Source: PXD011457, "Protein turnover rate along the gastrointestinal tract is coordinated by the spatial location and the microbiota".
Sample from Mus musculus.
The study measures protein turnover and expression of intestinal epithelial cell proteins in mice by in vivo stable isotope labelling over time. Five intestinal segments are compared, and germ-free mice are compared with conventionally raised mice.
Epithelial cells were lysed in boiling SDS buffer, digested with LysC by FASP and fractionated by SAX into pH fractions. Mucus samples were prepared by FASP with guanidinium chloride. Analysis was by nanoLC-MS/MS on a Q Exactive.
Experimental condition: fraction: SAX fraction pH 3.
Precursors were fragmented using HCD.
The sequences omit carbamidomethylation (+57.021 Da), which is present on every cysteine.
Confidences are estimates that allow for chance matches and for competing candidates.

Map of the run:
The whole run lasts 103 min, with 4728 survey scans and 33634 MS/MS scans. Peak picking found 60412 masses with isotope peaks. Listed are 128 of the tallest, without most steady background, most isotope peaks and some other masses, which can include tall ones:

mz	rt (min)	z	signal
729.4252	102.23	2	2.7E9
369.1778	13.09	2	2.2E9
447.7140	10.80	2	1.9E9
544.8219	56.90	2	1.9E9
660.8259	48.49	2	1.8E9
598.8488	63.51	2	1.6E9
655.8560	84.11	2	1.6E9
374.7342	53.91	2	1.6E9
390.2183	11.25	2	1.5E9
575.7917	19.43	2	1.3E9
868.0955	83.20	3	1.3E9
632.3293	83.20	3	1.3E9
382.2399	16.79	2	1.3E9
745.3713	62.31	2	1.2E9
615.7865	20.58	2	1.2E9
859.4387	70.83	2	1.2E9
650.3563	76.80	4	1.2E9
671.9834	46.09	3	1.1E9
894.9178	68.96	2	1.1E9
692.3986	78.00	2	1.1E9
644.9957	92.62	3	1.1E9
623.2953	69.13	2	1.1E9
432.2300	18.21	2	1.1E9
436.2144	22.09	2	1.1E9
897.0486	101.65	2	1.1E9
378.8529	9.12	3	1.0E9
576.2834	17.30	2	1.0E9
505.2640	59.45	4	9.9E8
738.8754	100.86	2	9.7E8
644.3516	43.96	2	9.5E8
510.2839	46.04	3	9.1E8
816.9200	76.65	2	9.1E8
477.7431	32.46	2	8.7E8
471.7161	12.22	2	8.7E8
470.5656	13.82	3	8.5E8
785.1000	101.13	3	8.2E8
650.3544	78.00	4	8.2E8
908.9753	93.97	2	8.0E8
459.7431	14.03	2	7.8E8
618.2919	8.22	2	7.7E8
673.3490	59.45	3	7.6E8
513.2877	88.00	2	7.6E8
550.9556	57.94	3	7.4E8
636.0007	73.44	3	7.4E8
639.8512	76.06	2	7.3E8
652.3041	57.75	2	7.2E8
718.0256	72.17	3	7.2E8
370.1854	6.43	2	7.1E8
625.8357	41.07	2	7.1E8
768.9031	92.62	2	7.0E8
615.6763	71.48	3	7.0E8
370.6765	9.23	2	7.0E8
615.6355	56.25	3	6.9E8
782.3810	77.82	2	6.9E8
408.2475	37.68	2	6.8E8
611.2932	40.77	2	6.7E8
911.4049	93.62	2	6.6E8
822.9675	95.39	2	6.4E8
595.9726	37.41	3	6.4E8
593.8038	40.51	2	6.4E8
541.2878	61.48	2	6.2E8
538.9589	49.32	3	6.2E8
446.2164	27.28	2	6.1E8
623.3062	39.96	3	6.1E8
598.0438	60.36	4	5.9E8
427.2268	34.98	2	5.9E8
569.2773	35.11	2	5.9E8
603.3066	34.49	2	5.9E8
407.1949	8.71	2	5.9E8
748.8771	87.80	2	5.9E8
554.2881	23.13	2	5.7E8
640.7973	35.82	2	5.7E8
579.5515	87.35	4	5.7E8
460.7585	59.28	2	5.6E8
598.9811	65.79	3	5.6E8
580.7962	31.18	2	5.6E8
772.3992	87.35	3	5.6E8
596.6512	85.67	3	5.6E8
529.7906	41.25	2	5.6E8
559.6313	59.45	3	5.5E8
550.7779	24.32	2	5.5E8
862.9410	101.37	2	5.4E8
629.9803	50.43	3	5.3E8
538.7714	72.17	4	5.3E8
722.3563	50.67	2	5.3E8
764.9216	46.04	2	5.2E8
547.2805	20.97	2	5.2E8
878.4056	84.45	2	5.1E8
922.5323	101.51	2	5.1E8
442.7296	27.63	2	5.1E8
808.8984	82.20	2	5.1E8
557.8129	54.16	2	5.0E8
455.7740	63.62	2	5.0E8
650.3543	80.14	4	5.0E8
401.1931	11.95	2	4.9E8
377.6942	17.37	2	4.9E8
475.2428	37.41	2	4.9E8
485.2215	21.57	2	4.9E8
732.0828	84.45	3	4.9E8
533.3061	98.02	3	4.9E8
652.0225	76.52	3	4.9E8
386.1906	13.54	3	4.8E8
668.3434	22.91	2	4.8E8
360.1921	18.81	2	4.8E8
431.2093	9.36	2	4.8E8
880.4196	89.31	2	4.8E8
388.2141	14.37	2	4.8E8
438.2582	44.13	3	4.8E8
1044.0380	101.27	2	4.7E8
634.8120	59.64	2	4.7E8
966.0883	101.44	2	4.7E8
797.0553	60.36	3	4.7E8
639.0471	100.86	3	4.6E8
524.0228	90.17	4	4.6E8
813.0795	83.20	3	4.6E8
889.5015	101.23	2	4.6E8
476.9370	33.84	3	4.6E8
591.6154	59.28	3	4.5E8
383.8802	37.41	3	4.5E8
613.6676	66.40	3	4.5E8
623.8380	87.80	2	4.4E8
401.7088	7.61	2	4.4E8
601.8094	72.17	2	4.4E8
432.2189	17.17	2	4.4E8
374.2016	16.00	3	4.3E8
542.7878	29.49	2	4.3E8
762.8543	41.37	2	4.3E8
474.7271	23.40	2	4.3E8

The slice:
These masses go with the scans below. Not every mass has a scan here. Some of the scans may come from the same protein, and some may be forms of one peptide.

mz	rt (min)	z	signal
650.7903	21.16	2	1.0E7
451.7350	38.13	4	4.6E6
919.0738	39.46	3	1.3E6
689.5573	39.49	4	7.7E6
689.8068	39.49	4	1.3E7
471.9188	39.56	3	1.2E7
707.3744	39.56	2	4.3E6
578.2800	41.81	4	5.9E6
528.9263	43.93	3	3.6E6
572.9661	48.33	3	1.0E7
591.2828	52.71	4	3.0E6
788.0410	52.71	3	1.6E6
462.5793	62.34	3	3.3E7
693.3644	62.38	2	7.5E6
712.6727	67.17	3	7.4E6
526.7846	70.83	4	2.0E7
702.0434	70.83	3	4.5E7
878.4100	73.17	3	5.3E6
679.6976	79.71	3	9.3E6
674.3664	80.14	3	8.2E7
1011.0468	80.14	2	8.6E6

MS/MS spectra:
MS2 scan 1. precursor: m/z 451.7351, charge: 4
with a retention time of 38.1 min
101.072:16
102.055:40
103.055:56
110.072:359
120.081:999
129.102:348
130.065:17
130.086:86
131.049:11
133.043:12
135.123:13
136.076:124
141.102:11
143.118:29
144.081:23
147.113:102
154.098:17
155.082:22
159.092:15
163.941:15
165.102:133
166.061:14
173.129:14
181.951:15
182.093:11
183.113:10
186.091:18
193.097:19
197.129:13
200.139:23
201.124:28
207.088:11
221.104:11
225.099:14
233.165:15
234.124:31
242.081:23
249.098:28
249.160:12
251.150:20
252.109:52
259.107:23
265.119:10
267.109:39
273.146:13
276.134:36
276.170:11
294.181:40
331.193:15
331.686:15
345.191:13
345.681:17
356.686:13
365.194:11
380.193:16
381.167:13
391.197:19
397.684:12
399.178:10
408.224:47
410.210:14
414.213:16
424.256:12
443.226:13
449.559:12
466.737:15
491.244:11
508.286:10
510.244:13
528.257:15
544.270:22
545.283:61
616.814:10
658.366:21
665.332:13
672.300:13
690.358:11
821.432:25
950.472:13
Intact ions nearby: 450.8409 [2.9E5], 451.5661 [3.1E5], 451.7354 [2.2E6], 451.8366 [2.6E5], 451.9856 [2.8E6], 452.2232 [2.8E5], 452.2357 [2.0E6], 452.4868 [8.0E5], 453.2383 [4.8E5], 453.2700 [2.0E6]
Proposed peptide: FQAKLEHEYIHNFK (confidence 99%)
Peak identities:
m/z 147.113: y1
m/z 294.181: y2
m/z 408.224: y3
m/z 545.283: y4
m/z 273.146: y4 2+
m/z 658.366: y5
m/z 821.432: y6
m/z 950.472: y7
m/z 544.270: y8 2+
m/z 665.332: y10 2+
m/z 365.194: y11 4+
m/z 276.134: b2
m/z 129.102: y1-H2O
m/z 130.086: y1-NH3
m/z 276.170: y2-H2O
m/z 391.197: y3-NH3
m/z 528.257: y4-NH3
m/z 466.737: y7-H2O 2+
m/z 259.107: b2-NH3
m/z 200.139: int(AK)
m/z 249.098: int(EH-H2O)
m/z 251.150: int(IH)
m/z 252.109: int(HN)
m/z 267.109: int(EH)
m/z 380.193: int(LEH)
m/z 399.178: int(HNF)
m/z 414.213: int(YIH)
m/z 508.286: int(KLEH)
m/z 101.072: Q immonium
m/z 102.055: E immonium
m/z 110.072: H immonium
m/z 120.081: F immonium
m/z 136.076: Y immonium

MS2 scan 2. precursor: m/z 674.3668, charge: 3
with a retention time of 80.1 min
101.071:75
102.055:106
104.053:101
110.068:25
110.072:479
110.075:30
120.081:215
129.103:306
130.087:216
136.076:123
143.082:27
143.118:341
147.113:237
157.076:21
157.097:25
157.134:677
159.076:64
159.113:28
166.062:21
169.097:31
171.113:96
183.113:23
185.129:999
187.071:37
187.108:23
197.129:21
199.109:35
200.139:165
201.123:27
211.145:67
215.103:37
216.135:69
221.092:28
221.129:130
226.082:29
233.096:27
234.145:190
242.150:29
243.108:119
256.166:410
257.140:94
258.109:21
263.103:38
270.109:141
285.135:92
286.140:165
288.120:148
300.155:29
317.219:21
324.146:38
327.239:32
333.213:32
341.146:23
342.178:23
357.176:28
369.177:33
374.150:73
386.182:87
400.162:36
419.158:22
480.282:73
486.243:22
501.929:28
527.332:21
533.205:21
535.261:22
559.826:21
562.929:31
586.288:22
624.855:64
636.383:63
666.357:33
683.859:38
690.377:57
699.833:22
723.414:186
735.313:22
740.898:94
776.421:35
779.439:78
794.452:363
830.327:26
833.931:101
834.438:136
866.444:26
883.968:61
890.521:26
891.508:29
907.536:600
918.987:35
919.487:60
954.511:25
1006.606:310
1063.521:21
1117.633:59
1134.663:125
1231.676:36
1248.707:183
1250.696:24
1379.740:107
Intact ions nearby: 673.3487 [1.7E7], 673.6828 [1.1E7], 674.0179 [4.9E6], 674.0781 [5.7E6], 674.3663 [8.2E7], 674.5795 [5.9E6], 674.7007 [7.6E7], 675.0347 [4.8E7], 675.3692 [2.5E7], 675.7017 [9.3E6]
Proposed peptide: LAAVDATMNQVLASRYGIK (confidence 99%)
Peak identities:
m/z 147.113: y1
m/z 317.219: y3
m/z 159.113: y3 2+
m/z 480.282: y4
m/z 636.383: y5
m/z 723.414: y6
m/z 794.452: y7
m/z 907.536: y8
m/z 1006.606: y9
m/z 1134.663: y10
m/z 1248.707: y11
m/z 624.855: y11 2+
m/z 1379.740: y12
m/z 690.377: y12 2+
m/z 740.898: y13 2+
m/z 776.421: y14 2+
m/z 833.931: y15 2+
m/z 918.987: y17 2+
m/z 954.511: y18 2+
m/z 185.129: b2
m/z 256.166: b3
m/z 129.103: y1-H2O
m/z 130.087: y1-NH3
m/z 1117.633: y10-NH3
m/z 1231.676: y11-NH3
m/z 157.134: a2
m/z 143.082: int(AA)
m/z 143.118: int(AV-CO)
m/z 159.076: int(AS)
m/z 171.113: int(AV)
m/z 187.071: int(DA)
m/z 187.108: int(VD-CO)
m/z 215.103: int(VD)
m/z 221.092: int(YG)
m/z 233.096: int(TM)
m/z 242.150: int(AAV)
m/z 243.108: int(NQ)
m/z 270.109: int(DAT-H2O)
m/z 286.140: int(AVD)
m/z 288.120: int(DAT)
m/z 342.178: int(NQV)
m/z 357.176: int(AAVD)
m/z 374.150: int(MNQ)
m/z 419.158: int(DATM)
m/z 101.071: Q immonium
m/z 104.053: M immonium
m/z 136.076: Y immonium
m/z 834.438: y15 2+ 13C
m/z 919.487: y17 2+ 13C

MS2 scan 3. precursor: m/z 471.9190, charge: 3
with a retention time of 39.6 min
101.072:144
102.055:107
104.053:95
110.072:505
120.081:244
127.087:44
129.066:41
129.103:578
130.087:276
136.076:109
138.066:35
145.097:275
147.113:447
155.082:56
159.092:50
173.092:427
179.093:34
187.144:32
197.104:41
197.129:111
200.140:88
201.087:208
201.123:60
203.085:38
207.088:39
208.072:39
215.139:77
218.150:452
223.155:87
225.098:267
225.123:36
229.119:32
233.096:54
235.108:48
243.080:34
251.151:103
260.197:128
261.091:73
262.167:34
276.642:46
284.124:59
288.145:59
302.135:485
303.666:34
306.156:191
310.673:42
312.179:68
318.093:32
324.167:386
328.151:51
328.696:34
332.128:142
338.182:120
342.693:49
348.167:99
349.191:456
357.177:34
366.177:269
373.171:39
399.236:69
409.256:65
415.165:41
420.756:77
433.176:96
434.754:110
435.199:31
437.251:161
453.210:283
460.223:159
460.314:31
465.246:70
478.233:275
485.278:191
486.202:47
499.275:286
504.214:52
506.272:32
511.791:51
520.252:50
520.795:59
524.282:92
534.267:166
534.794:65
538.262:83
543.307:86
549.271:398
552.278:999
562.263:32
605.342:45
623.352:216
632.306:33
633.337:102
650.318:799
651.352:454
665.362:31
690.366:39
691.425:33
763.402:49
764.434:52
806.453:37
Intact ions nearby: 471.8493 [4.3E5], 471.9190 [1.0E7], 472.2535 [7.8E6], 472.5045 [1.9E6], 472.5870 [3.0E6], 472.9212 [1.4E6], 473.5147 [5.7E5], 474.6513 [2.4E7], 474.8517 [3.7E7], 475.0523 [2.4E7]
Proposed peptide: VSHIDVITAEMAK (confidence 99%)
Peak identities:
m/z 147.113: y1
m/z 218.150: y2
m/z 349.191: y3
m/z 478.233: y4
m/z 549.271: y5
m/z 650.318: y6
m/z 763.402: y7
m/z 324.167: b3
m/z 437.251: b4
m/z 552.278: b5
m/z 276.642: b5 2+
m/z 651.352: b6
m/z 764.434: b7
m/z 129.103: y1-H2O
m/z 130.087: y1-NH3
m/z 200.140: y2-H2O
m/z 201.123: y2-NH3
m/z 460.223: y4-H2O
m/z 632.306: y6-H2O
m/z 306.156: b3-H2O
m/z 534.267: b5-H2O
m/z 633.337: b6-H2O
m/z 524.282: b10-H2O 2+
m/z 409.256: a4
m/z 623.352: a6
m/z 145.097: int(TA-CO)
m/z 155.082: int(TA-H2O)
m/z 173.092: int(TA)
m/z 187.144: int(IT-CO)
m/z 197.104: int(SH-CO)
m/z 197.129: int(IT-H2O)
m/z 201.087: int(AE)
m/z 203.085: int(MA)
m/z 207.088: int(SH-H2O)
m/z 215.139: int(IT)
m/z 223.155: int(HI-CO)
m/z 225.098: int(SH)
m/z 229.119: int(ID)
m/z 233.096: int(EM-CO)
m/z 243.080: int(EM-H2O)
m/z 251.151: int(HI)
m/z 261.091: int(EM)
m/z 284.124: int(TAE-H2O)
m/z 302.135: int(TAE)
m/z 332.128: int(AEM)
m/z 338.182: int(SHI)
m/z 366.177: int(HID)
m/z 433.176: int(TAEM)
m/z 453.210: int(SHID)
m/z 465.246: int(HIDV)
m/z 102.055: E immonium
m/z 104.053: M immonium
m/z 110.072: H immonium

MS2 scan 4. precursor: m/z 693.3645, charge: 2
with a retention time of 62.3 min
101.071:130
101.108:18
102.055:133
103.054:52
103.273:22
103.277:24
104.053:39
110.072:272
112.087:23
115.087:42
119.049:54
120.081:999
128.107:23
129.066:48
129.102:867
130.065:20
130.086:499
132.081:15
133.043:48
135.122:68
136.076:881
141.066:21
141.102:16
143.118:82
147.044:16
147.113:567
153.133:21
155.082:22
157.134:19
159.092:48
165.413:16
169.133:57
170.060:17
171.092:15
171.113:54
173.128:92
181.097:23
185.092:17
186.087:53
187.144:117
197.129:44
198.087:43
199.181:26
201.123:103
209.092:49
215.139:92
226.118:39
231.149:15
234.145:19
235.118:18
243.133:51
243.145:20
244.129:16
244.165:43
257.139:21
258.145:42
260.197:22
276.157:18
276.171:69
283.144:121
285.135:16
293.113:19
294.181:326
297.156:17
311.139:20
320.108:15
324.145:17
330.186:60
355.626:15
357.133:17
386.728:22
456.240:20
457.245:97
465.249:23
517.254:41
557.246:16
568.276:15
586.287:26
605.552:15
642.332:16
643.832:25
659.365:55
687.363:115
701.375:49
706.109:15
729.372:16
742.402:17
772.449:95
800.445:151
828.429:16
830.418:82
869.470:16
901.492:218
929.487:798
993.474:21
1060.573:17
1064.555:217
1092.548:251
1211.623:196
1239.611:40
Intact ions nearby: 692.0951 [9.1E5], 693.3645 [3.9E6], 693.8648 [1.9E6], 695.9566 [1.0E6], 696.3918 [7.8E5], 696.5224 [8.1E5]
Proposed peptide: VTCRGLLEYFK (confidence 99%)
Peak identities:
m/z 147.113: y1
m/z 294.181: y2
m/z 457.245: y3
m/z 586.287: y4
m/z 869.470: y7
m/z 643.832: y10 2+
m/z 201.123: b2
m/z 517.254: b4
m/z 687.363: b6
m/z 800.445: b7
m/z 929.487: b8
m/z 465.249: b8 2+
m/z 1092.548: b9
m/z 1239.611: b10
m/z 129.102: y1-H2O
m/z 130.086: y1-NH3
m/z 276.171: y2-H2O
m/z 568.276: y4-H2O
m/z 557.246: b5-NH3
m/z 456.240: b8-H2O 2+
m/z 173.128: a2
m/z 659.365: a6
m/z 772.449: a7
m/z 901.492: a8
m/z 1064.555: a9
m/z 1211.623: a10
m/z 143.118: int(GL-CO)
m/z 171.113: int(GL)
m/z 215.139: int(LE-CO)
m/z 243.133: int(LE)
m/z 283.144: int(YF-CO)
m/z 293.113: int(EY)
m/z 311.139: int(YF)
m/z 101.108: K immonium
m/z 102.055: E immonium
m/z 112.087: R-NH3 immonium
m/z 120.081: F immonium
m/z 133.043: C(cam) immonium
m/z 136.076: Y immonium

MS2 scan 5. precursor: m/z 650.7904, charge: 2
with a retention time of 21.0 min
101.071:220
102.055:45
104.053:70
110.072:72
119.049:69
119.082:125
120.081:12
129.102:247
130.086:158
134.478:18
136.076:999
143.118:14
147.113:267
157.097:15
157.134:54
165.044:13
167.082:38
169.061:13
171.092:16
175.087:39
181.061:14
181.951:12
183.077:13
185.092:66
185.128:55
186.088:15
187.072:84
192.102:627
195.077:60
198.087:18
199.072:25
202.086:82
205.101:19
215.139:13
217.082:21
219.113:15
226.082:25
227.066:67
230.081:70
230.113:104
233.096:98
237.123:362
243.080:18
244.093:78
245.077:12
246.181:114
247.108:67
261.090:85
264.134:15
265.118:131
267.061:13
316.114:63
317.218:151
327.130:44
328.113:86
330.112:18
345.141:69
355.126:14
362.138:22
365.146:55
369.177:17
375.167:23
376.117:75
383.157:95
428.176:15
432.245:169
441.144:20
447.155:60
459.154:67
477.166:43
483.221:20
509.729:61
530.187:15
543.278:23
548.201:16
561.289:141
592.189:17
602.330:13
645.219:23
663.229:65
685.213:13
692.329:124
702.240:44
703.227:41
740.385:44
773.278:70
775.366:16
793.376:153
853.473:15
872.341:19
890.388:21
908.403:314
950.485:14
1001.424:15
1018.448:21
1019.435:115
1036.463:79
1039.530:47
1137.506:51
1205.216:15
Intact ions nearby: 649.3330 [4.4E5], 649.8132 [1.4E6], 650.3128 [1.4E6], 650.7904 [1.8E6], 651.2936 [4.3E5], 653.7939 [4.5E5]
Proposed peptide: YTQDTMEDAVK (confidence 99%)
Peak identities:
m/z 147.113: y1
m/z 246.181: y2
m/z 317.218: y3
m/z 432.245: y4
m/z 561.289: y5
m/z 692.329: y6
m/z 793.376: y7
m/z 908.403: y8
m/z 1036.463: y9
m/z 1137.506: y10
m/z 265.118: b2
m/z 129.102: y1-H2O
m/z 130.086: y1-NH3
m/z 543.278: y5-H2O
m/z 775.366: y7-H2O
m/z 890.388: y8-H2O
m/z 1018.448: y9-H2O
m/z 1019.435: y9-NH3
m/z 509.729: y9-H2O 2+
m/z 247.108: b2-H2O
m/z 375.167: b3-H2O
m/z 237.123: a2
m/z 187.072: int(DA)
m/z 199.072: int(DT-H2O)
m/z 205.101: int(TM-CO)
m/z 217.082: int(DT)
m/z 227.066: int(ED-H2O)
m/z 230.113: int(TQ)
m/z 233.096: int(TM)
m/z 243.080: int(ME-H2O)
m/z 244.093: int(QD)
m/z 245.077: int(ED)
m/z 261.090: int(ME)
m/z 316.114: int(EDA)
m/z 327.130: int(TQD-H2O)
m/z 345.141: int(TQD)
m/z 362.138: int(TME)
m/z 376.117: int(MED)
m/z 447.155: int(MEDA)
m/z 477.166: int(DTME)
m/z 101.071: Q immonium
m/z 102.055: E immonium
m/z 104.053: M immonium
m/z 136.076: Y immonium

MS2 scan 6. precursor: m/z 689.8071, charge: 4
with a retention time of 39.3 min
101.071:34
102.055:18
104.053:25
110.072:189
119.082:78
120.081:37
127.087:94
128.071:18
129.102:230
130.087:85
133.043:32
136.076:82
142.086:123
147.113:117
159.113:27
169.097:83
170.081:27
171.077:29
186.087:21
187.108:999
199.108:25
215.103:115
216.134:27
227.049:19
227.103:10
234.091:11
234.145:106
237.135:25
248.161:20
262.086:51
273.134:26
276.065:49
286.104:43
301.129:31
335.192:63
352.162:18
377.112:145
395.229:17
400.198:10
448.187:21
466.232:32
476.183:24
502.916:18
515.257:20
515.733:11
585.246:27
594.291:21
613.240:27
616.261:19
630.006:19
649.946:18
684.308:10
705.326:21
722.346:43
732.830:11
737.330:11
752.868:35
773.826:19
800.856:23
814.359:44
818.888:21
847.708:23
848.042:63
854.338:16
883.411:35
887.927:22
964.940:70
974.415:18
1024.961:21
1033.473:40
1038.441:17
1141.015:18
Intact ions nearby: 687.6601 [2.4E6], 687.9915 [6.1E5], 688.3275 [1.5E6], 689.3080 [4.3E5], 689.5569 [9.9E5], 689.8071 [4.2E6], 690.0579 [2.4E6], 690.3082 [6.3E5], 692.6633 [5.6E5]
Proposed peptide: DVTCDVHYENYRAHCIQQMTSK via the M+1 peak (confidence 99%)
Peak identities:
m/z 147.113: y1
m/z 234.145: y2
m/z 335.192: y3
m/z 466.232: y4
m/z 594.291: y5
m/z 722.346: y6
m/z 818.888: y13 2+
m/z 883.411: y14 2+
m/z 964.940: y15 2+
m/z 1033.473: y16 2+
m/z 847.708: y20 3+
m/z 215.103: b2
m/z 476.183: b4
m/z 129.102: y1-H2O
m/z 130.087: y1-NH3
m/z 216.134: y2-H2O
m/z 705.326: y6-NH3
m/z 752.868: y12-H2O 2+
m/z 1024.961: y16-NH3 2+
m/z 187.108: a2
m/z 448.187: a4
m/z 234.091: int(TC-CO)
m/z 237.135: int(VH)
m/z 262.086: int(TC)
m/z 273.134: int(HY-CO)
m/z 276.065: int(CD)
m/z 301.129: int(HY)
m/z 352.162: int(DVH)
m/z 377.112: int(TCD)
m/z 400.198: int(VHY)
m/z 101.071: Q immonium
m/z 102.055: E immonium
m/z 104.053: M immonium
m/z 110.072: H immonium
m/z 133.043: C(cam) immonium
m/z 136.076: Y immonium
m/z 848.042: y20 3+ 13C

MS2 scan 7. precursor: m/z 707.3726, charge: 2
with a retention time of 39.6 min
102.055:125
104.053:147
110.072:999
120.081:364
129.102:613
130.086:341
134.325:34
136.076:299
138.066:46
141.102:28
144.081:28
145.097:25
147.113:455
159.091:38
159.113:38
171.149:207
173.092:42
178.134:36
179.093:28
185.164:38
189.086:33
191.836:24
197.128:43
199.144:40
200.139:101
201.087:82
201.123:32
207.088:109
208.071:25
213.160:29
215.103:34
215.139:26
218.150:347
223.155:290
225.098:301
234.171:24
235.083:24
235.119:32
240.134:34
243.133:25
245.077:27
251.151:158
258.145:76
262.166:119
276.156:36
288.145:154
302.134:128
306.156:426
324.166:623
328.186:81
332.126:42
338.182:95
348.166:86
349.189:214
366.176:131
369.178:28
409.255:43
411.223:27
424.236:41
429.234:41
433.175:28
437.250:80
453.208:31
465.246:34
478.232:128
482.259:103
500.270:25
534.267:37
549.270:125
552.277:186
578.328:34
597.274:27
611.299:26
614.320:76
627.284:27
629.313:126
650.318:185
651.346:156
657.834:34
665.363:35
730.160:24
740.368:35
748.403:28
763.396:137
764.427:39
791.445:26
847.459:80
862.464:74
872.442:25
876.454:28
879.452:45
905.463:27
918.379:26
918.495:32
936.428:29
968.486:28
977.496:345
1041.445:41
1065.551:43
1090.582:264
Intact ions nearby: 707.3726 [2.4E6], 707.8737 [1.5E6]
The same neutral mass as scan 3, in a different charge state and at about the same time. Shared peaks include scan 3's b7, y1, y2, y3, y4, y5, y6 and y7.
Proposed peptide: VSHIDVITAEMAK (confidence 99%)
Peak identities:
m/z 147.113: y1
m/z 218.150: y2
m/z 349.189: y3
m/z 478.232: y4
m/z 549.270: y5
m/z 650.318: y6
m/z 763.396: y7
m/z 862.464: y8
m/z 977.496: y9
m/z 1090.582: y10
m/z 614.320: y11 2+
m/z 657.834: y12 2+
m/z 324.166: b3
m/z 437.250: b4
m/z 552.277: b5
m/z 651.346: b6
m/z 764.427: b7
m/z 1065.551: b10
m/z 129.102: y1-H2O
m/z 130.086: y1-NH3
m/z 200.139: y2-H2O
m/z 201.123: y2-NH3
m/z 306.156: b3-H2O
m/z 534.267: b5-H2O
m/z 847.459: b8-H2O
m/z 424.236: b8-H2O 2+
m/z 918.495: b9-H2O
m/z 159.113: a2
m/z 409.255: a4
m/z 145.097: int(TA-CO)
m/z 173.092: int(TA)
m/z 185.164: int(VI-CO)
m/z 197.128: int(IT-H2O)
m/z 201.087: int(AE)
m/z 207.088: int(SH-H2O)
m/z 213.160: int(VI)
m/z 215.103: int(DV)
m/z 215.139: int(IT)
m/z 223.155: int(HI-CO)
m/z 225.098: int(SH)
m/z 251.151: int(HI)
m/z 302.134: int(TAE)
m/z 328.186: int(IDV)
m/z 332.126: int(AEM)
m/z 338.182: int(SHI)
m/z 366.176: int(HID)
m/z 429.234: int(DVIT)
m/z 433.175: int(TAEM)
m/z 453.208: int(SHID)
m/z 465.246: int(HIDV)
m/z 102.055: E immonium
m/z 104.053: M immonium
m/z 110.072: H immonium

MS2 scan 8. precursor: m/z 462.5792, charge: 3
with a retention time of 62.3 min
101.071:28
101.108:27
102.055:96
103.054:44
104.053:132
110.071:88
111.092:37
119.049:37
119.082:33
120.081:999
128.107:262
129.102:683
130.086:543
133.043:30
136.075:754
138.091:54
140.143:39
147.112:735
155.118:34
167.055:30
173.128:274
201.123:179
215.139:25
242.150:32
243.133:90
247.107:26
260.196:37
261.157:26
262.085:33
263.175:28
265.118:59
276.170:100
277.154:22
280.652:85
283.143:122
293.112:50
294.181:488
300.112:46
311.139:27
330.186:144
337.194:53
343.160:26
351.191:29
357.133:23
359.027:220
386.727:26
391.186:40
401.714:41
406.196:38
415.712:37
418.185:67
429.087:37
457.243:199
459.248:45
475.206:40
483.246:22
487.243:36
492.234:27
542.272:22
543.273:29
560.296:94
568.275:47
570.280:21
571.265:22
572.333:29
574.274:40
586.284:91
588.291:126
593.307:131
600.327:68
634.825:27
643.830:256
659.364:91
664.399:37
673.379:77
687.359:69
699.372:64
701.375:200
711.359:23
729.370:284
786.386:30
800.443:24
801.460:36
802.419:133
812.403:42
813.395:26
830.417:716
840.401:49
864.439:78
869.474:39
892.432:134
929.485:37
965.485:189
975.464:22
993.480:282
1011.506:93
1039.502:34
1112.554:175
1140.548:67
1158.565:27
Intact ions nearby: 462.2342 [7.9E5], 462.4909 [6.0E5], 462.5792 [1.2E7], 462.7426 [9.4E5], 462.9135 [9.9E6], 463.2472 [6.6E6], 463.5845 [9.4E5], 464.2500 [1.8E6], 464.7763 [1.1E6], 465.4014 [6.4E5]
The same neutral mass as scan 4, at another charge and at about the same time. Recurring here: that scan's b7, b8, y1, y2, y3, y4, y7 and y10 2+.
Proposed peptide: VTCRGLLEYFK (confidence 99%)
Peak identities:
m/z 147.112: y1
m/z 294.181: y2
m/z 457.243: y3
m/z 586.284: y4
m/z 699.372: y5
m/z 869.474: y7
m/z 593.307: y9 2+
m/z 643.830: y10 2+
m/z 201.123: b2
m/z 574.274: b5
m/z 687.359: b6
m/z 800.443: b7
m/z 929.485: b8
m/z 129.102: y1-H2O
m/z 130.086: y1-NH3
m/z 276.170: y2-H2O
m/z 277.154: y2-NH3
m/z 568.275: y4-H2O
m/z 634.825: y10-H2O 2+
m/z 173.128: a2
m/z 659.364: a6
m/z 215.139: int(LE-CO)
m/z 243.133: int(LE)
m/z 262.085: int(TC)
m/z 265.118: int(EY-CO)
m/z 283.143: int(YF-CO)
m/z 293.112: int(EY)
m/z 311.139: int(YF)
m/z 406.196: int(LEY)
m/z 418.185: int(TCR)
m/z 475.206: int(TCRG)
m/z 487.243: int(CRGL)
m/z 101.108: K immonium
m/z 102.055: E immonium
m/z 120.081: F immonium
m/z 133.043: C(cam) immonium
m/z 136.075: Y immonium

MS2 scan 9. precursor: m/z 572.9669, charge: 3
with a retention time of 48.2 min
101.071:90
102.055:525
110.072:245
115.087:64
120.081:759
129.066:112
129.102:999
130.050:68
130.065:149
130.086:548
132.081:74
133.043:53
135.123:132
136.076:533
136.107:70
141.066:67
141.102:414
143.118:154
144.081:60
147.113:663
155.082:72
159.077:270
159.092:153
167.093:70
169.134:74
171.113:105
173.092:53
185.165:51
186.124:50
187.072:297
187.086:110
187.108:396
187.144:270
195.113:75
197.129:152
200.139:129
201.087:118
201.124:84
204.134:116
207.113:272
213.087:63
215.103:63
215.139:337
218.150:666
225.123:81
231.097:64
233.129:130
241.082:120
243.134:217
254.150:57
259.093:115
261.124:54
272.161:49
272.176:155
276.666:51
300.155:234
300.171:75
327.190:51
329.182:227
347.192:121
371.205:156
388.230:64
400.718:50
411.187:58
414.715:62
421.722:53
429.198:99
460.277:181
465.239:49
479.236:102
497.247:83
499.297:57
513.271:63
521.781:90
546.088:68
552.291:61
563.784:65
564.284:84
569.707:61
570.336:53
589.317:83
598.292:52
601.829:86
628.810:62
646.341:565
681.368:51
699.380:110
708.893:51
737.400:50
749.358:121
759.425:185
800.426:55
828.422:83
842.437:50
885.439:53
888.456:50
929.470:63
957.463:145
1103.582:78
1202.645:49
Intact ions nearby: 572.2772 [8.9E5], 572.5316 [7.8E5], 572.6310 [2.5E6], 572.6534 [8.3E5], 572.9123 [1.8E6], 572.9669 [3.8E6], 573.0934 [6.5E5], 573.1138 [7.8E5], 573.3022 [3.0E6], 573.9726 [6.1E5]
Proposed peptide: DVRKAEEELGELEAK via the M+1 peak (confidence 99%)
Peak identities:
m/z 147.113: y1
m/z 218.150: y2
m/z 347.192: y3
m/z 460.277: y4
m/z 589.317: y5
m/z 646.341: y6
m/z 759.425: y7
m/z 215.103: b2
m/z 371.205: b3
m/z 499.297: b4
m/z 570.336: b5
m/z 699.380: b6
m/z 828.422: b7
m/z 414.715: b7 2+
m/z 957.463: b8
m/z 479.236: b8 2+
m/z 564.284: b10 2+
m/z 628.810: b11 2+
m/z 129.102: y1-H2O
m/z 130.086: y1-NH3
m/z 200.139: y2-H2O
m/z 201.124: y2-NH3
m/z 329.182: y3-H2O
m/z 276.666: b5-H2O 2+
m/z 681.368: b6-H2O
m/z 187.108: a2
m/z 800.426: a7
m/z 929.470: a8
m/z 300.155: int(ELG)
m/z 429.198: int(EELG)
m/z 102.055: E immonium

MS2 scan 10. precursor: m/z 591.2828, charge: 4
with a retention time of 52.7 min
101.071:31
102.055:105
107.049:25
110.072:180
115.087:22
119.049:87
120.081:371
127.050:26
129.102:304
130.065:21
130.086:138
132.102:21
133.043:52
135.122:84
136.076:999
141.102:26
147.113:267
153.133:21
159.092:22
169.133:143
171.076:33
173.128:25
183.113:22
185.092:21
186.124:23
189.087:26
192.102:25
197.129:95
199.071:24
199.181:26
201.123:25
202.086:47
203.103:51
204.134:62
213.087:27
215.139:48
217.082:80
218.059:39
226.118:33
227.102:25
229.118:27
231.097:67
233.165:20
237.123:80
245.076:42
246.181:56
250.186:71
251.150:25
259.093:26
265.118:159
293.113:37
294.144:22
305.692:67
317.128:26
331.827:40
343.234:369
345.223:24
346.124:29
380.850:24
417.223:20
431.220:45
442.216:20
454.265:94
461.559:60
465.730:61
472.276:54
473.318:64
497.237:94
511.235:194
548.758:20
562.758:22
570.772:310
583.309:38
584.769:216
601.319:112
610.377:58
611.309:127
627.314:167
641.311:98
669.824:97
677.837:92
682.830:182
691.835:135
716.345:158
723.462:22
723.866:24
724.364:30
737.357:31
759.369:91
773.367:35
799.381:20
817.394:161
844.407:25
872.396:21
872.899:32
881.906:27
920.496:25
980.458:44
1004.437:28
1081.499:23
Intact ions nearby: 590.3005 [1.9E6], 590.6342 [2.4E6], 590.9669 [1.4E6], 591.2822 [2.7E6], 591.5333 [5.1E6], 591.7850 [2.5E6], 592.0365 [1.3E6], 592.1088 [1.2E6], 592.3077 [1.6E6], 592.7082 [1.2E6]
Proposed peptide: TNERRGFCFITYTDEEPVK (confidence 99%)
Peak identities:
m/z 147.113: y1
m/z 246.181: y2
m/z 343.234: y3
m/z 472.276: y4
m/z 601.319: y5
m/z 716.345: y6
m/z 817.394: y7
m/z 980.458: y8
m/z 1081.499: y9
m/z 431.220: b7 2+
m/z 511.235: b8 2+
m/z 584.769: b9 2+
m/z 641.311: b10 2+
m/z 691.835: b11 2+
m/z 461.559: b11 3+
m/z 773.367: b12 2+
m/z 129.102: y1-H2O
m/z 130.086: y1-NH3
m/z 454.265: y4-H2O
m/z 583.309: y5-H2O
m/z 799.381: y7-H2O
m/z 199.071: b2-NH3
m/z 844.407: b7-NH3
m/z 1004.437: b8-NH3
m/z 682.830: b11-H2O 2+
m/z 872.396: b14-H2O 2+
m/z 872.899: b14-NH3 2+
m/z 169.133: int(PV-CO)
m/z 189.087: int(TD-CO)
m/z 197.129: int(PV)
m/z 215.139: int(IT)
m/z 217.082: int(TD)
m/z 227.102: int(EP)
m/z 231.097: int(EE-CO)
m/z 237.123: int(TY-CO)
m/z 245.076: int(DE)
m/z 259.093: int(EE)
m/z 265.118: int(TY)
m/z 346.124: int(TDE)
m/z 102.055: E immonium
m/z 120.081: F immonium
m/z 133.043: C(cam) immonium
m/z 136.076: Y immonium

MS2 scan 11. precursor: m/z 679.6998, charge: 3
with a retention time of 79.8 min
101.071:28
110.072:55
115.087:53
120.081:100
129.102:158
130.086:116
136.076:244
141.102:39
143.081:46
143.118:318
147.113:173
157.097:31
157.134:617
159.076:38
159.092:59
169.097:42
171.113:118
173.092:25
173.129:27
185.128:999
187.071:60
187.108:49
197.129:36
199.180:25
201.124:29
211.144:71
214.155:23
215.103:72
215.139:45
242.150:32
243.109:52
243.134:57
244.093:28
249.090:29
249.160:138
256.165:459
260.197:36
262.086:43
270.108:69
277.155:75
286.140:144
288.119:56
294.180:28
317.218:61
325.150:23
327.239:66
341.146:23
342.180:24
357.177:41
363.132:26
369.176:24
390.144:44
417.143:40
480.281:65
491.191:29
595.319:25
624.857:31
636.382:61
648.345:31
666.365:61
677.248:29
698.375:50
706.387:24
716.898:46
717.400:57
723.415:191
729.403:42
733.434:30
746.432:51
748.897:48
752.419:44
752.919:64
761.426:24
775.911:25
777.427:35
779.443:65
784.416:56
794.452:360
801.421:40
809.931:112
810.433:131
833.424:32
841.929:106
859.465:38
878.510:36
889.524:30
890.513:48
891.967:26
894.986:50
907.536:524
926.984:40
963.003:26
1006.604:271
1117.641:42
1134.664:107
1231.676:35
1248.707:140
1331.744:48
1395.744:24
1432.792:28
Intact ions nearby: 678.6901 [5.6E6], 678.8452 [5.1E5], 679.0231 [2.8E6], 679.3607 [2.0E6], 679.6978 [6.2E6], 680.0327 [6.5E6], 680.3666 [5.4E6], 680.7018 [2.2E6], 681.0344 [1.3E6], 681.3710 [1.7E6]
Compared with scan 2, this peptide measures about 16.00 Da heavier. The peaks in common include scan 2's y5, y6, y7, y8, y9, y10, y11 and y11 2+. Shifted by that mass, divided by the ion's charge: that scan's y12 to 1395.744, y12 2+ to 698.375, y13 2+ to 748.897, y14 2+ to 784.416, y15 2+ to 841.929.
Proposed peptide: LAAVDATM[+15.9949]NQVLASRYGIK (confidence 99%)
Peak identities:
m/z 147.113: y1
m/z 260.197: y2
m/z 317.218: y3
m/z 480.281: y4
m/z 636.382: y5
m/z 723.415: y6
m/z 794.452: y7
m/z 907.536: y8
m/z 1006.604: y9
m/z 1134.664: y10
m/z 1248.707: y11
m/z 624.857: y11 2+
m/z 1395.744: y12
m/z 698.375: y12 2+
m/z 748.897: y13 2+
m/z 784.416: y14 2+
m/z 841.929: y15 2+
m/z 926.984: y17 2+
m/z 185.128: b2
m/z 256.165: b3
m/z 129.102: y1-H2O
m/z 130.086: y1-NH3
m/z 706.387: y6-NH3
m/z 777.427: y7-NH3
m/z 889.524: y8-H2O
m/z 890.513: y8-NH3
m/z 1117.641: y10-NH3
m/z 1231.676: y11-NH3
m/z 1331.744: y12-CH4SO
m/z 1432.792: y13-CH4SO
m/z 716.898: y13-CH4SO 2+
m/z 752.419: y14-CH4SO 2+
m/z 809.931: y15-CH4SO 2+
m/z 833.424: y15-NH3 2+
m/z 894.986: y17-CH4SO 2+
m/z 157.134: a2
m/z 115.087: int(AA-CO)
m/z 143.081: int(AA)
m/z 143.118: int(AV-CO)
m/z 159.076: int(AS)
m/z 171.113: int(AV)
m/z 173.092: int(AT)
m/z 187.071: int(DA)
m/z 187.108: int(VD-CO)
m/z 215.103: int(VD)
m/z 242.150: int(AAV)
m/z 243.109: int(NQ)
m/z 249.090: int(TM[+15.9949])
m/z 262.086: int(M[+15.9949]N)
m/z 270.108: int(DAT-H2O)
m/z 286.140: int(AVD)
m/z 288.119: int(DAT)
m/z 342.180: int(NQV)
m/z 357.177: int(AAVD)
m/z 363.132: int(TM[+15.9949]N)
m/z 390.144: int(M[+15.9949]NQ)
m/z 491.191: int(TM[+15.9949]NQ)
m/z 101.071: Q immonium
m/z 136.076: Y immonium
m/z 717.400: y13-CH4SO 2+ 13C
m/z 752.919: y14-CH4SO 2+ 13C
m/z 810.433: y15-CH4SO 2+ 13C

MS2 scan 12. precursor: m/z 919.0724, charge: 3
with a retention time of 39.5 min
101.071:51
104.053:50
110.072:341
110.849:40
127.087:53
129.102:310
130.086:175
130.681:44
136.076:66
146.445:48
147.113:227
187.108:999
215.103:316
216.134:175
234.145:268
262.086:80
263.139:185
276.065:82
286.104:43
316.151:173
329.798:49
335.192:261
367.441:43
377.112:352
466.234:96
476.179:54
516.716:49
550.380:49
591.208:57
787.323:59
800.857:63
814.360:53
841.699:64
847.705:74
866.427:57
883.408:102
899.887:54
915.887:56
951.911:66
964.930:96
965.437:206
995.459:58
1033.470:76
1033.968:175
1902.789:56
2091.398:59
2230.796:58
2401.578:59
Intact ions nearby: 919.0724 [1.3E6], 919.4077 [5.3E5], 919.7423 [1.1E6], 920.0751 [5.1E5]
Proposed peptide: DVTCDVHYENYRAHCIQQMTSK (confidence 99%)
Peak identities:
m/z 147.113: y1
m/z 234.145: y2
m/z 335.192: y3
m/z 466.234: y4
m/z 995.459: y8
m/z 883.408: y14 2+
m/z 1033.470: y16 2+
m/z 847.705: y20 3+
m/z 215.103: b2
m/z 316.151: b3
m/z 476.179: b4
m/z 591.208: b5
m/z 129.102: y1-H2O
m/z 130.086: y1-NH3
m/z 216.134: y2-H2O
m/z 187.108: a2
m/z 262.086: int(TC)
m/z 276.065: int(CD)
m/z 377.112: int(TCD)
m/z 101.071: Q immonium
m/z 104.053: M immonium
m/z 110.072: H immonium
m/z 136.076: Y immonium
m/z 1033.968: y16 2+ 13C

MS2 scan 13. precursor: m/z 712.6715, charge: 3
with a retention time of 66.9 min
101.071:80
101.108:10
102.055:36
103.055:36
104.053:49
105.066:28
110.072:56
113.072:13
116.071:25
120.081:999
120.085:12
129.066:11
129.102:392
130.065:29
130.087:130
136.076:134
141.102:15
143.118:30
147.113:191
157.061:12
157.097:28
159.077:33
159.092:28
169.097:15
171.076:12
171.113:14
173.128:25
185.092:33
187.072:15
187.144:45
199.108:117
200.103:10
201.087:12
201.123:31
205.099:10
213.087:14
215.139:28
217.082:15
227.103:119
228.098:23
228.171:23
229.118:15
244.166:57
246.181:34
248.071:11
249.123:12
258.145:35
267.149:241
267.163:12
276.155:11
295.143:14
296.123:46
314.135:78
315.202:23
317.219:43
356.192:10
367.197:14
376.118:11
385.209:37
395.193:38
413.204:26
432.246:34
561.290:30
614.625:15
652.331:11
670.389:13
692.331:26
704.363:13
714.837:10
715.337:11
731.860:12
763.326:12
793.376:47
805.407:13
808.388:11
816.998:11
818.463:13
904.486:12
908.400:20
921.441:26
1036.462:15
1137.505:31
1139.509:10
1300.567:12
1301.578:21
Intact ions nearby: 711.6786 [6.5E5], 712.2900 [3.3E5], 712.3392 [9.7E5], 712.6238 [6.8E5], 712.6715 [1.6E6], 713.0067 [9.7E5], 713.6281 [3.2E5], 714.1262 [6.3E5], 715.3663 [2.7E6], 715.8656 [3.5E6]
Proposed peptide: FFPESVKYTQDTMEDAVK via the M+1 peak (confidence 99%)
Peak identities:
m/z 147.113: y1
m/z 246.181: y2
m/z 317.219: y3
m/z 432.246: y4
m/z 561.290: y5
m/z 692.331: y6
m/z 793.376: y7
m/z 908.400: y8
m/z 1036.462: y9
m/z 1137.505: y10
m/z 1300.567: y11
m/z 714.837: y12 2+
m/z 295.143: b2
m/z 129.102: y1-H2O
m/z 130.087: y1-NH3
m/z 228.171: y2-H2O
m/z 267.149: a2
m/z 143.118: int(AV-CO)
m/z 159.077: int(DA-CO)
m/z 171.113: int(AV)
m/z 187.072: int(DA)
m/z 199.108: int(PE-CO)
m/z 217.082: int(ES)
m/z 227.103: int(PE)
m/z 296.123: int(PES-H2O)
m/z 314.135: int(PES)
m/z 315.202: int(SVK)
m/z 376.118: int(MED)
m/z 413.204: int(PESV)
m/z 704.363: int(PESVKY)
m/z 101.071: Q immonium
m/z 101.108: K immonium
m/z 102.055: E immonium
m/z 104.053: M immonium
m/z 120.081: F immonium
m/z 136.076: Y immonium
m/z 715.337: y12 2+ 13C
m/z 1301.578: y11 13C

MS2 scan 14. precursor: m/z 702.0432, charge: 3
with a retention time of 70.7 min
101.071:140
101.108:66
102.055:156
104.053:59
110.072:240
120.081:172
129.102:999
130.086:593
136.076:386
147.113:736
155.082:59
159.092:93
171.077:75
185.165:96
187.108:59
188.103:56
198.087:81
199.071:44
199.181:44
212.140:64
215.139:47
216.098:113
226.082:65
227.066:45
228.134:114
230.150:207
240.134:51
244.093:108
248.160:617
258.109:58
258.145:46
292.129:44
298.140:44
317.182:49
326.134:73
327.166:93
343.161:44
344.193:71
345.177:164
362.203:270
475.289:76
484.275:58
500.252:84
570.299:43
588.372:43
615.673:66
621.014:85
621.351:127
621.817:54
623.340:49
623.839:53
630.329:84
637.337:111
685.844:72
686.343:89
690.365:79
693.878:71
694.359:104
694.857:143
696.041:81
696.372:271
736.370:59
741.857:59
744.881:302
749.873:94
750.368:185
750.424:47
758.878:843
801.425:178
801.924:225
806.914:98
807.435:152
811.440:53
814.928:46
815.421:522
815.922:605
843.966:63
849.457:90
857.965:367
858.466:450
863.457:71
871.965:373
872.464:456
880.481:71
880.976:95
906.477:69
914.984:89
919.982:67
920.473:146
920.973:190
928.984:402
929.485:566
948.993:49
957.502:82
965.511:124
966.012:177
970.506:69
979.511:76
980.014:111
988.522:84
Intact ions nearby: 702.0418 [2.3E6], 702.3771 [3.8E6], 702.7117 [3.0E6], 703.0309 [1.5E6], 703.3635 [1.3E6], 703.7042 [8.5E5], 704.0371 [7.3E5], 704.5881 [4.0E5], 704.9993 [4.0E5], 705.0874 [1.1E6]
Proposed peptide: QDVARQLREYQELLNTK (confidence 99%)
Peak identities:
m/z 147.113: y1
m/z 248.160: y2
m/z 362.203: y3
m/z 475.289: y4
m/z 588.372: y5
m/z 621.014: y15 3+
m/z 244.093: b2
m/z 343.161: b3
m/z 570.299: b5
m/z 811.440: b7
m/z 484.275: b8 2+
m/z 630.329: b10 2+
m/z 694.359: b11 2+
m/z 758.878: b12 2+
m/z 815.421: b13 2+
m/z 871.965: b14 2+
m/z 928.984: b15 2+
m/z 979.511: b16 2+
m/z 129.102: y1-H2O
m/z 130.086: y1-NH3
m/z 230.150: y2-H2O
m/z 344.193: y3-H2O
m/z 345.177: y3-NH3
m/z 980.014: y16-NH3 2+
m/z 226.082: b2-H2O
m/z 227.066: b2-NH3
m/z 326.134: b3-NH3
m/z 621.817: b10-NH3 2+
m/z 685.844: b11-NH3 2+
m/z 749.873: b12-H2O 2+
m/z 750.368: b12-NH3 2+
m/z 806.914: b13-NH3 2+
m/z 863.457: b14-NH3 2+
m/z 919.982: b15-H2O 2+
m/z 920.473: b15-NH3 2+
m/z 970.506: b16-H2O 2+
m/z 101.071: a1
m/z 216.098: a2
m/z 696.041: parent-H2O 3+
m/z 696.372: parent-NH3 3+
m/z 228.134: int(LN)
m/z 258.109: int(QE)
m/z 292.129: int(YQ)
m/z 101.108: K immonium
m/z 102.055: E immonium
m/z 136.076: Y immonium
m/z 621.351: y15 3+ 13C
m/z 686.343: b11-NH3 2+ 13C
m/z 694.857: b11 2+ 13C
m/z 815.922: b13 2+ 13C
m/z 872.464: b14 2+ 13C
m/z 920.973: b15-NH3 2+ 13C
m/z 929.485: b15 2+ 13C

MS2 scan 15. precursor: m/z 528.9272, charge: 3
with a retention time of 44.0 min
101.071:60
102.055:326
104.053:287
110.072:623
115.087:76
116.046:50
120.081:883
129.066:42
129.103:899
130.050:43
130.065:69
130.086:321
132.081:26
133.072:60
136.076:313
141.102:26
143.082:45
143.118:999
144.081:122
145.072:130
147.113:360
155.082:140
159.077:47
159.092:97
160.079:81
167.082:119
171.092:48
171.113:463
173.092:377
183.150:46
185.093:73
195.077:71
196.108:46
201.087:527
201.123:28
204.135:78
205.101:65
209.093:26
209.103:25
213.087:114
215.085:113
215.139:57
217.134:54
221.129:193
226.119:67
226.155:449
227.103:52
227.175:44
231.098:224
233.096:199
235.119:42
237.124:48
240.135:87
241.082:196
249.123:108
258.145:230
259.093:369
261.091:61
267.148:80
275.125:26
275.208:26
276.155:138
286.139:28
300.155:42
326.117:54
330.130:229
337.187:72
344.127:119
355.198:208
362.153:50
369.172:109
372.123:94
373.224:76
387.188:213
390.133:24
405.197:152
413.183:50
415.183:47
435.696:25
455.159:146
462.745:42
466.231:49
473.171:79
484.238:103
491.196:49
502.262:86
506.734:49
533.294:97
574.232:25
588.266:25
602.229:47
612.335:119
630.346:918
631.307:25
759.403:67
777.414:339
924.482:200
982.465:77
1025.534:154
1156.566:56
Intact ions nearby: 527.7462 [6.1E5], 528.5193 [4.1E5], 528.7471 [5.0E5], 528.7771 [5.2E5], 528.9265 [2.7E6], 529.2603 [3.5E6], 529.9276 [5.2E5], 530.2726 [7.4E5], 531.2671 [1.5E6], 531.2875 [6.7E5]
Proposed peptide: VAEEMTFFPKEEK (confidence 99%)
Peak identities:
m/z 147.113: y1
m/z 276.155: y2
m/z 405.197: y3
m/z 533.294: y4
m/z 267.148: y4 2+
m/z 630.346: y5
m/z 777.414: y6
m/z 924.482: y7
m/z 462.745: y7 2+
m/z 1025.534: y8
m/z 1156.566: y9
m/z 171.113: b2
m/z 300.155: b3
m/z 129.103: y1-H2O
m/z 130.086: y1-NH3
m/z 258.145: y2-H2O
m/z 387.188: y3-H2O
m/z 612.335: y5-H2O
m/z 759.403: y6-H2O
m/z 143.118: a2
m/z 330.130: int(AEE)
m/z 337.187: int(PKE-H2O)
m/z 355.198: int(PKE)
m/z 372.123: int(EEM-H2O)
m/z 373.224: int(FPK)
m/z 390.133: int(EEM)
m/z 484.238: int(PKEE)
m/z 102.055: E immonium
m/z 104.053: M immonium
m/z 120.081: F immonium

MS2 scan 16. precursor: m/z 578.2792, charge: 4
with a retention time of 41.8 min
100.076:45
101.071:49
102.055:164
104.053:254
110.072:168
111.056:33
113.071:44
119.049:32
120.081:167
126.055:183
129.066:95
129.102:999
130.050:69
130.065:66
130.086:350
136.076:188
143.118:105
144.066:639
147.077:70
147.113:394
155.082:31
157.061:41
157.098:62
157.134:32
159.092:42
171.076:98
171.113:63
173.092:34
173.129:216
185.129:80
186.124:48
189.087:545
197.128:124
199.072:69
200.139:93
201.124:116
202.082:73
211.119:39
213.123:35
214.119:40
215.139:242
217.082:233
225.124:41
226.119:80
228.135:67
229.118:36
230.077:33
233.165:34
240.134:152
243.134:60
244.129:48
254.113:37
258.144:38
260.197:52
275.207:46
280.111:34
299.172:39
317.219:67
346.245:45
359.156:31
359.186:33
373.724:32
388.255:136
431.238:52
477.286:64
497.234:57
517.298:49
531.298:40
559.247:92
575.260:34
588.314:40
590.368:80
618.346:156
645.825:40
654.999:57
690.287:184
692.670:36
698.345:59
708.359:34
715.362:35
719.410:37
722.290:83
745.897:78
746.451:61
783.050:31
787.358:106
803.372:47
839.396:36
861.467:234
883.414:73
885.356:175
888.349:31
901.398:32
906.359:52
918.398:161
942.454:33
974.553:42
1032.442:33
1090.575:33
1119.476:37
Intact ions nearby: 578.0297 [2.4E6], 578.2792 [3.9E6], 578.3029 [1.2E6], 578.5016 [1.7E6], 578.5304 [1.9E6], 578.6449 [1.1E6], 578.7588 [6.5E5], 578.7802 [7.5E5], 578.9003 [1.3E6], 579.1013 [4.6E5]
Proposed peptide: DTMARSEDLDNSIDKTEAGIK via the M+1 peak (confidence 99%)
Peak identities:
m/z 147.113: y1
m/z 260.197: y2
m/z 317.219: y3
m/z 388.255: y4
m/z 517.298: y5
m/z 618.346: y6
m/z 373.724: y7 2+
m/z 861.467: y8
m/z 431.238: y8 2+
m/z 974.553: y9
m/z 531.298: y10 2+
m/z 588.314: y11 2+
m/z 645.825: y12 2+
m/z 698.345: y19 3+
m/z 217.082: b2
m/z 575.260: b5
m/z 906.359: b8
m/z 129.102: y1-H2O
m/z 130.086: y1-NH3
m/z 199.072: b2-H2O
m/z 888.349: b8-H2O
m/z 189.087: a2
m/z 359.156: int(TEAG)
m/z 359.186: int(MAR)
m/z 102.055: E immonium
m/z 104.053: M immonium

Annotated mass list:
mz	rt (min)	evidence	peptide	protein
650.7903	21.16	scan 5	YTQDTMEDAVK	Vwa5a
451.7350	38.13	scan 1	FQAKLEHEYIHNFK	Mapre2 (or a close relative)
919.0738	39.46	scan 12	DVTCDVHYENYRAHCIQQMTSK	Septin5
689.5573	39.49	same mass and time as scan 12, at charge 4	DVTCDVHYENYRAHCIQQMTSK	Septin5
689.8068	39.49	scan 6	DVTCDVHYENYRAHCIQQMTSK via the M+1 peak	Septin5
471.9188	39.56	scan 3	VSHIDVITAEMAK	Smc3
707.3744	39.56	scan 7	VSHIDVITAEMAK	Smc3
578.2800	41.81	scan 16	DTMARSEDLDNSIDKTEAGIK via the M+1 peak	Smc3
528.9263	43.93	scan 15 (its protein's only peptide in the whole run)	VAEEMTFFPKEEK	Tor1a (rests on one peptide)
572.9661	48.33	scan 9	DVRKAEEELGELEAK via the M+1 peak	Smc3
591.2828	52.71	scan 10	TNERRGFCFITYTDEEPVK	Hnrnpdl
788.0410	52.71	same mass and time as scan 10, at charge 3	TNERRGFCFITYTDEEPVK	Hnrnpdl
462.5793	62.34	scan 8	VTCRGLLEYFK	Atl3
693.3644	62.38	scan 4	VTCRGLLEYFK	Atl3
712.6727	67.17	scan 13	FFPESVKYTQDTMEDAVK via the M+1 peak	Vwa5a
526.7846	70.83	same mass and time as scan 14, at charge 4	QDVARQLREYQELLNTK	Krt7 (or a close relative)
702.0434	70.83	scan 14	QDVARQLREYQELLNTK	Krt7 (or a close relative)
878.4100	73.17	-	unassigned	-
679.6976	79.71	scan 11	LAAVDATM[+15.9949]NQVLASRYGIK	a variant or close relative of Pdia6
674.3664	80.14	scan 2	LAAVDATMNQVLASRYGIK	a variant or close relative of Pdia6
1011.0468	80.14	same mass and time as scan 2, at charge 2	LAAVDATMNQVLASRYGIK	a variant or close relative of Pdia6

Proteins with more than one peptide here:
- Scans 3, 7, 9 and 16: 3 peptides of Structural maintenance of chromosomes protein 3 (Smc3, Q9CW03). These scans cover residues 681-695, 875-895 and 1195-1207 of its 1217 residues.
- Scans 5 and 13: 2 peptides of von Willebrand factor A domain-containing protein 5A (Vwa5a, Q99KC8). These scans cover residues 338-355 of its 793 residues.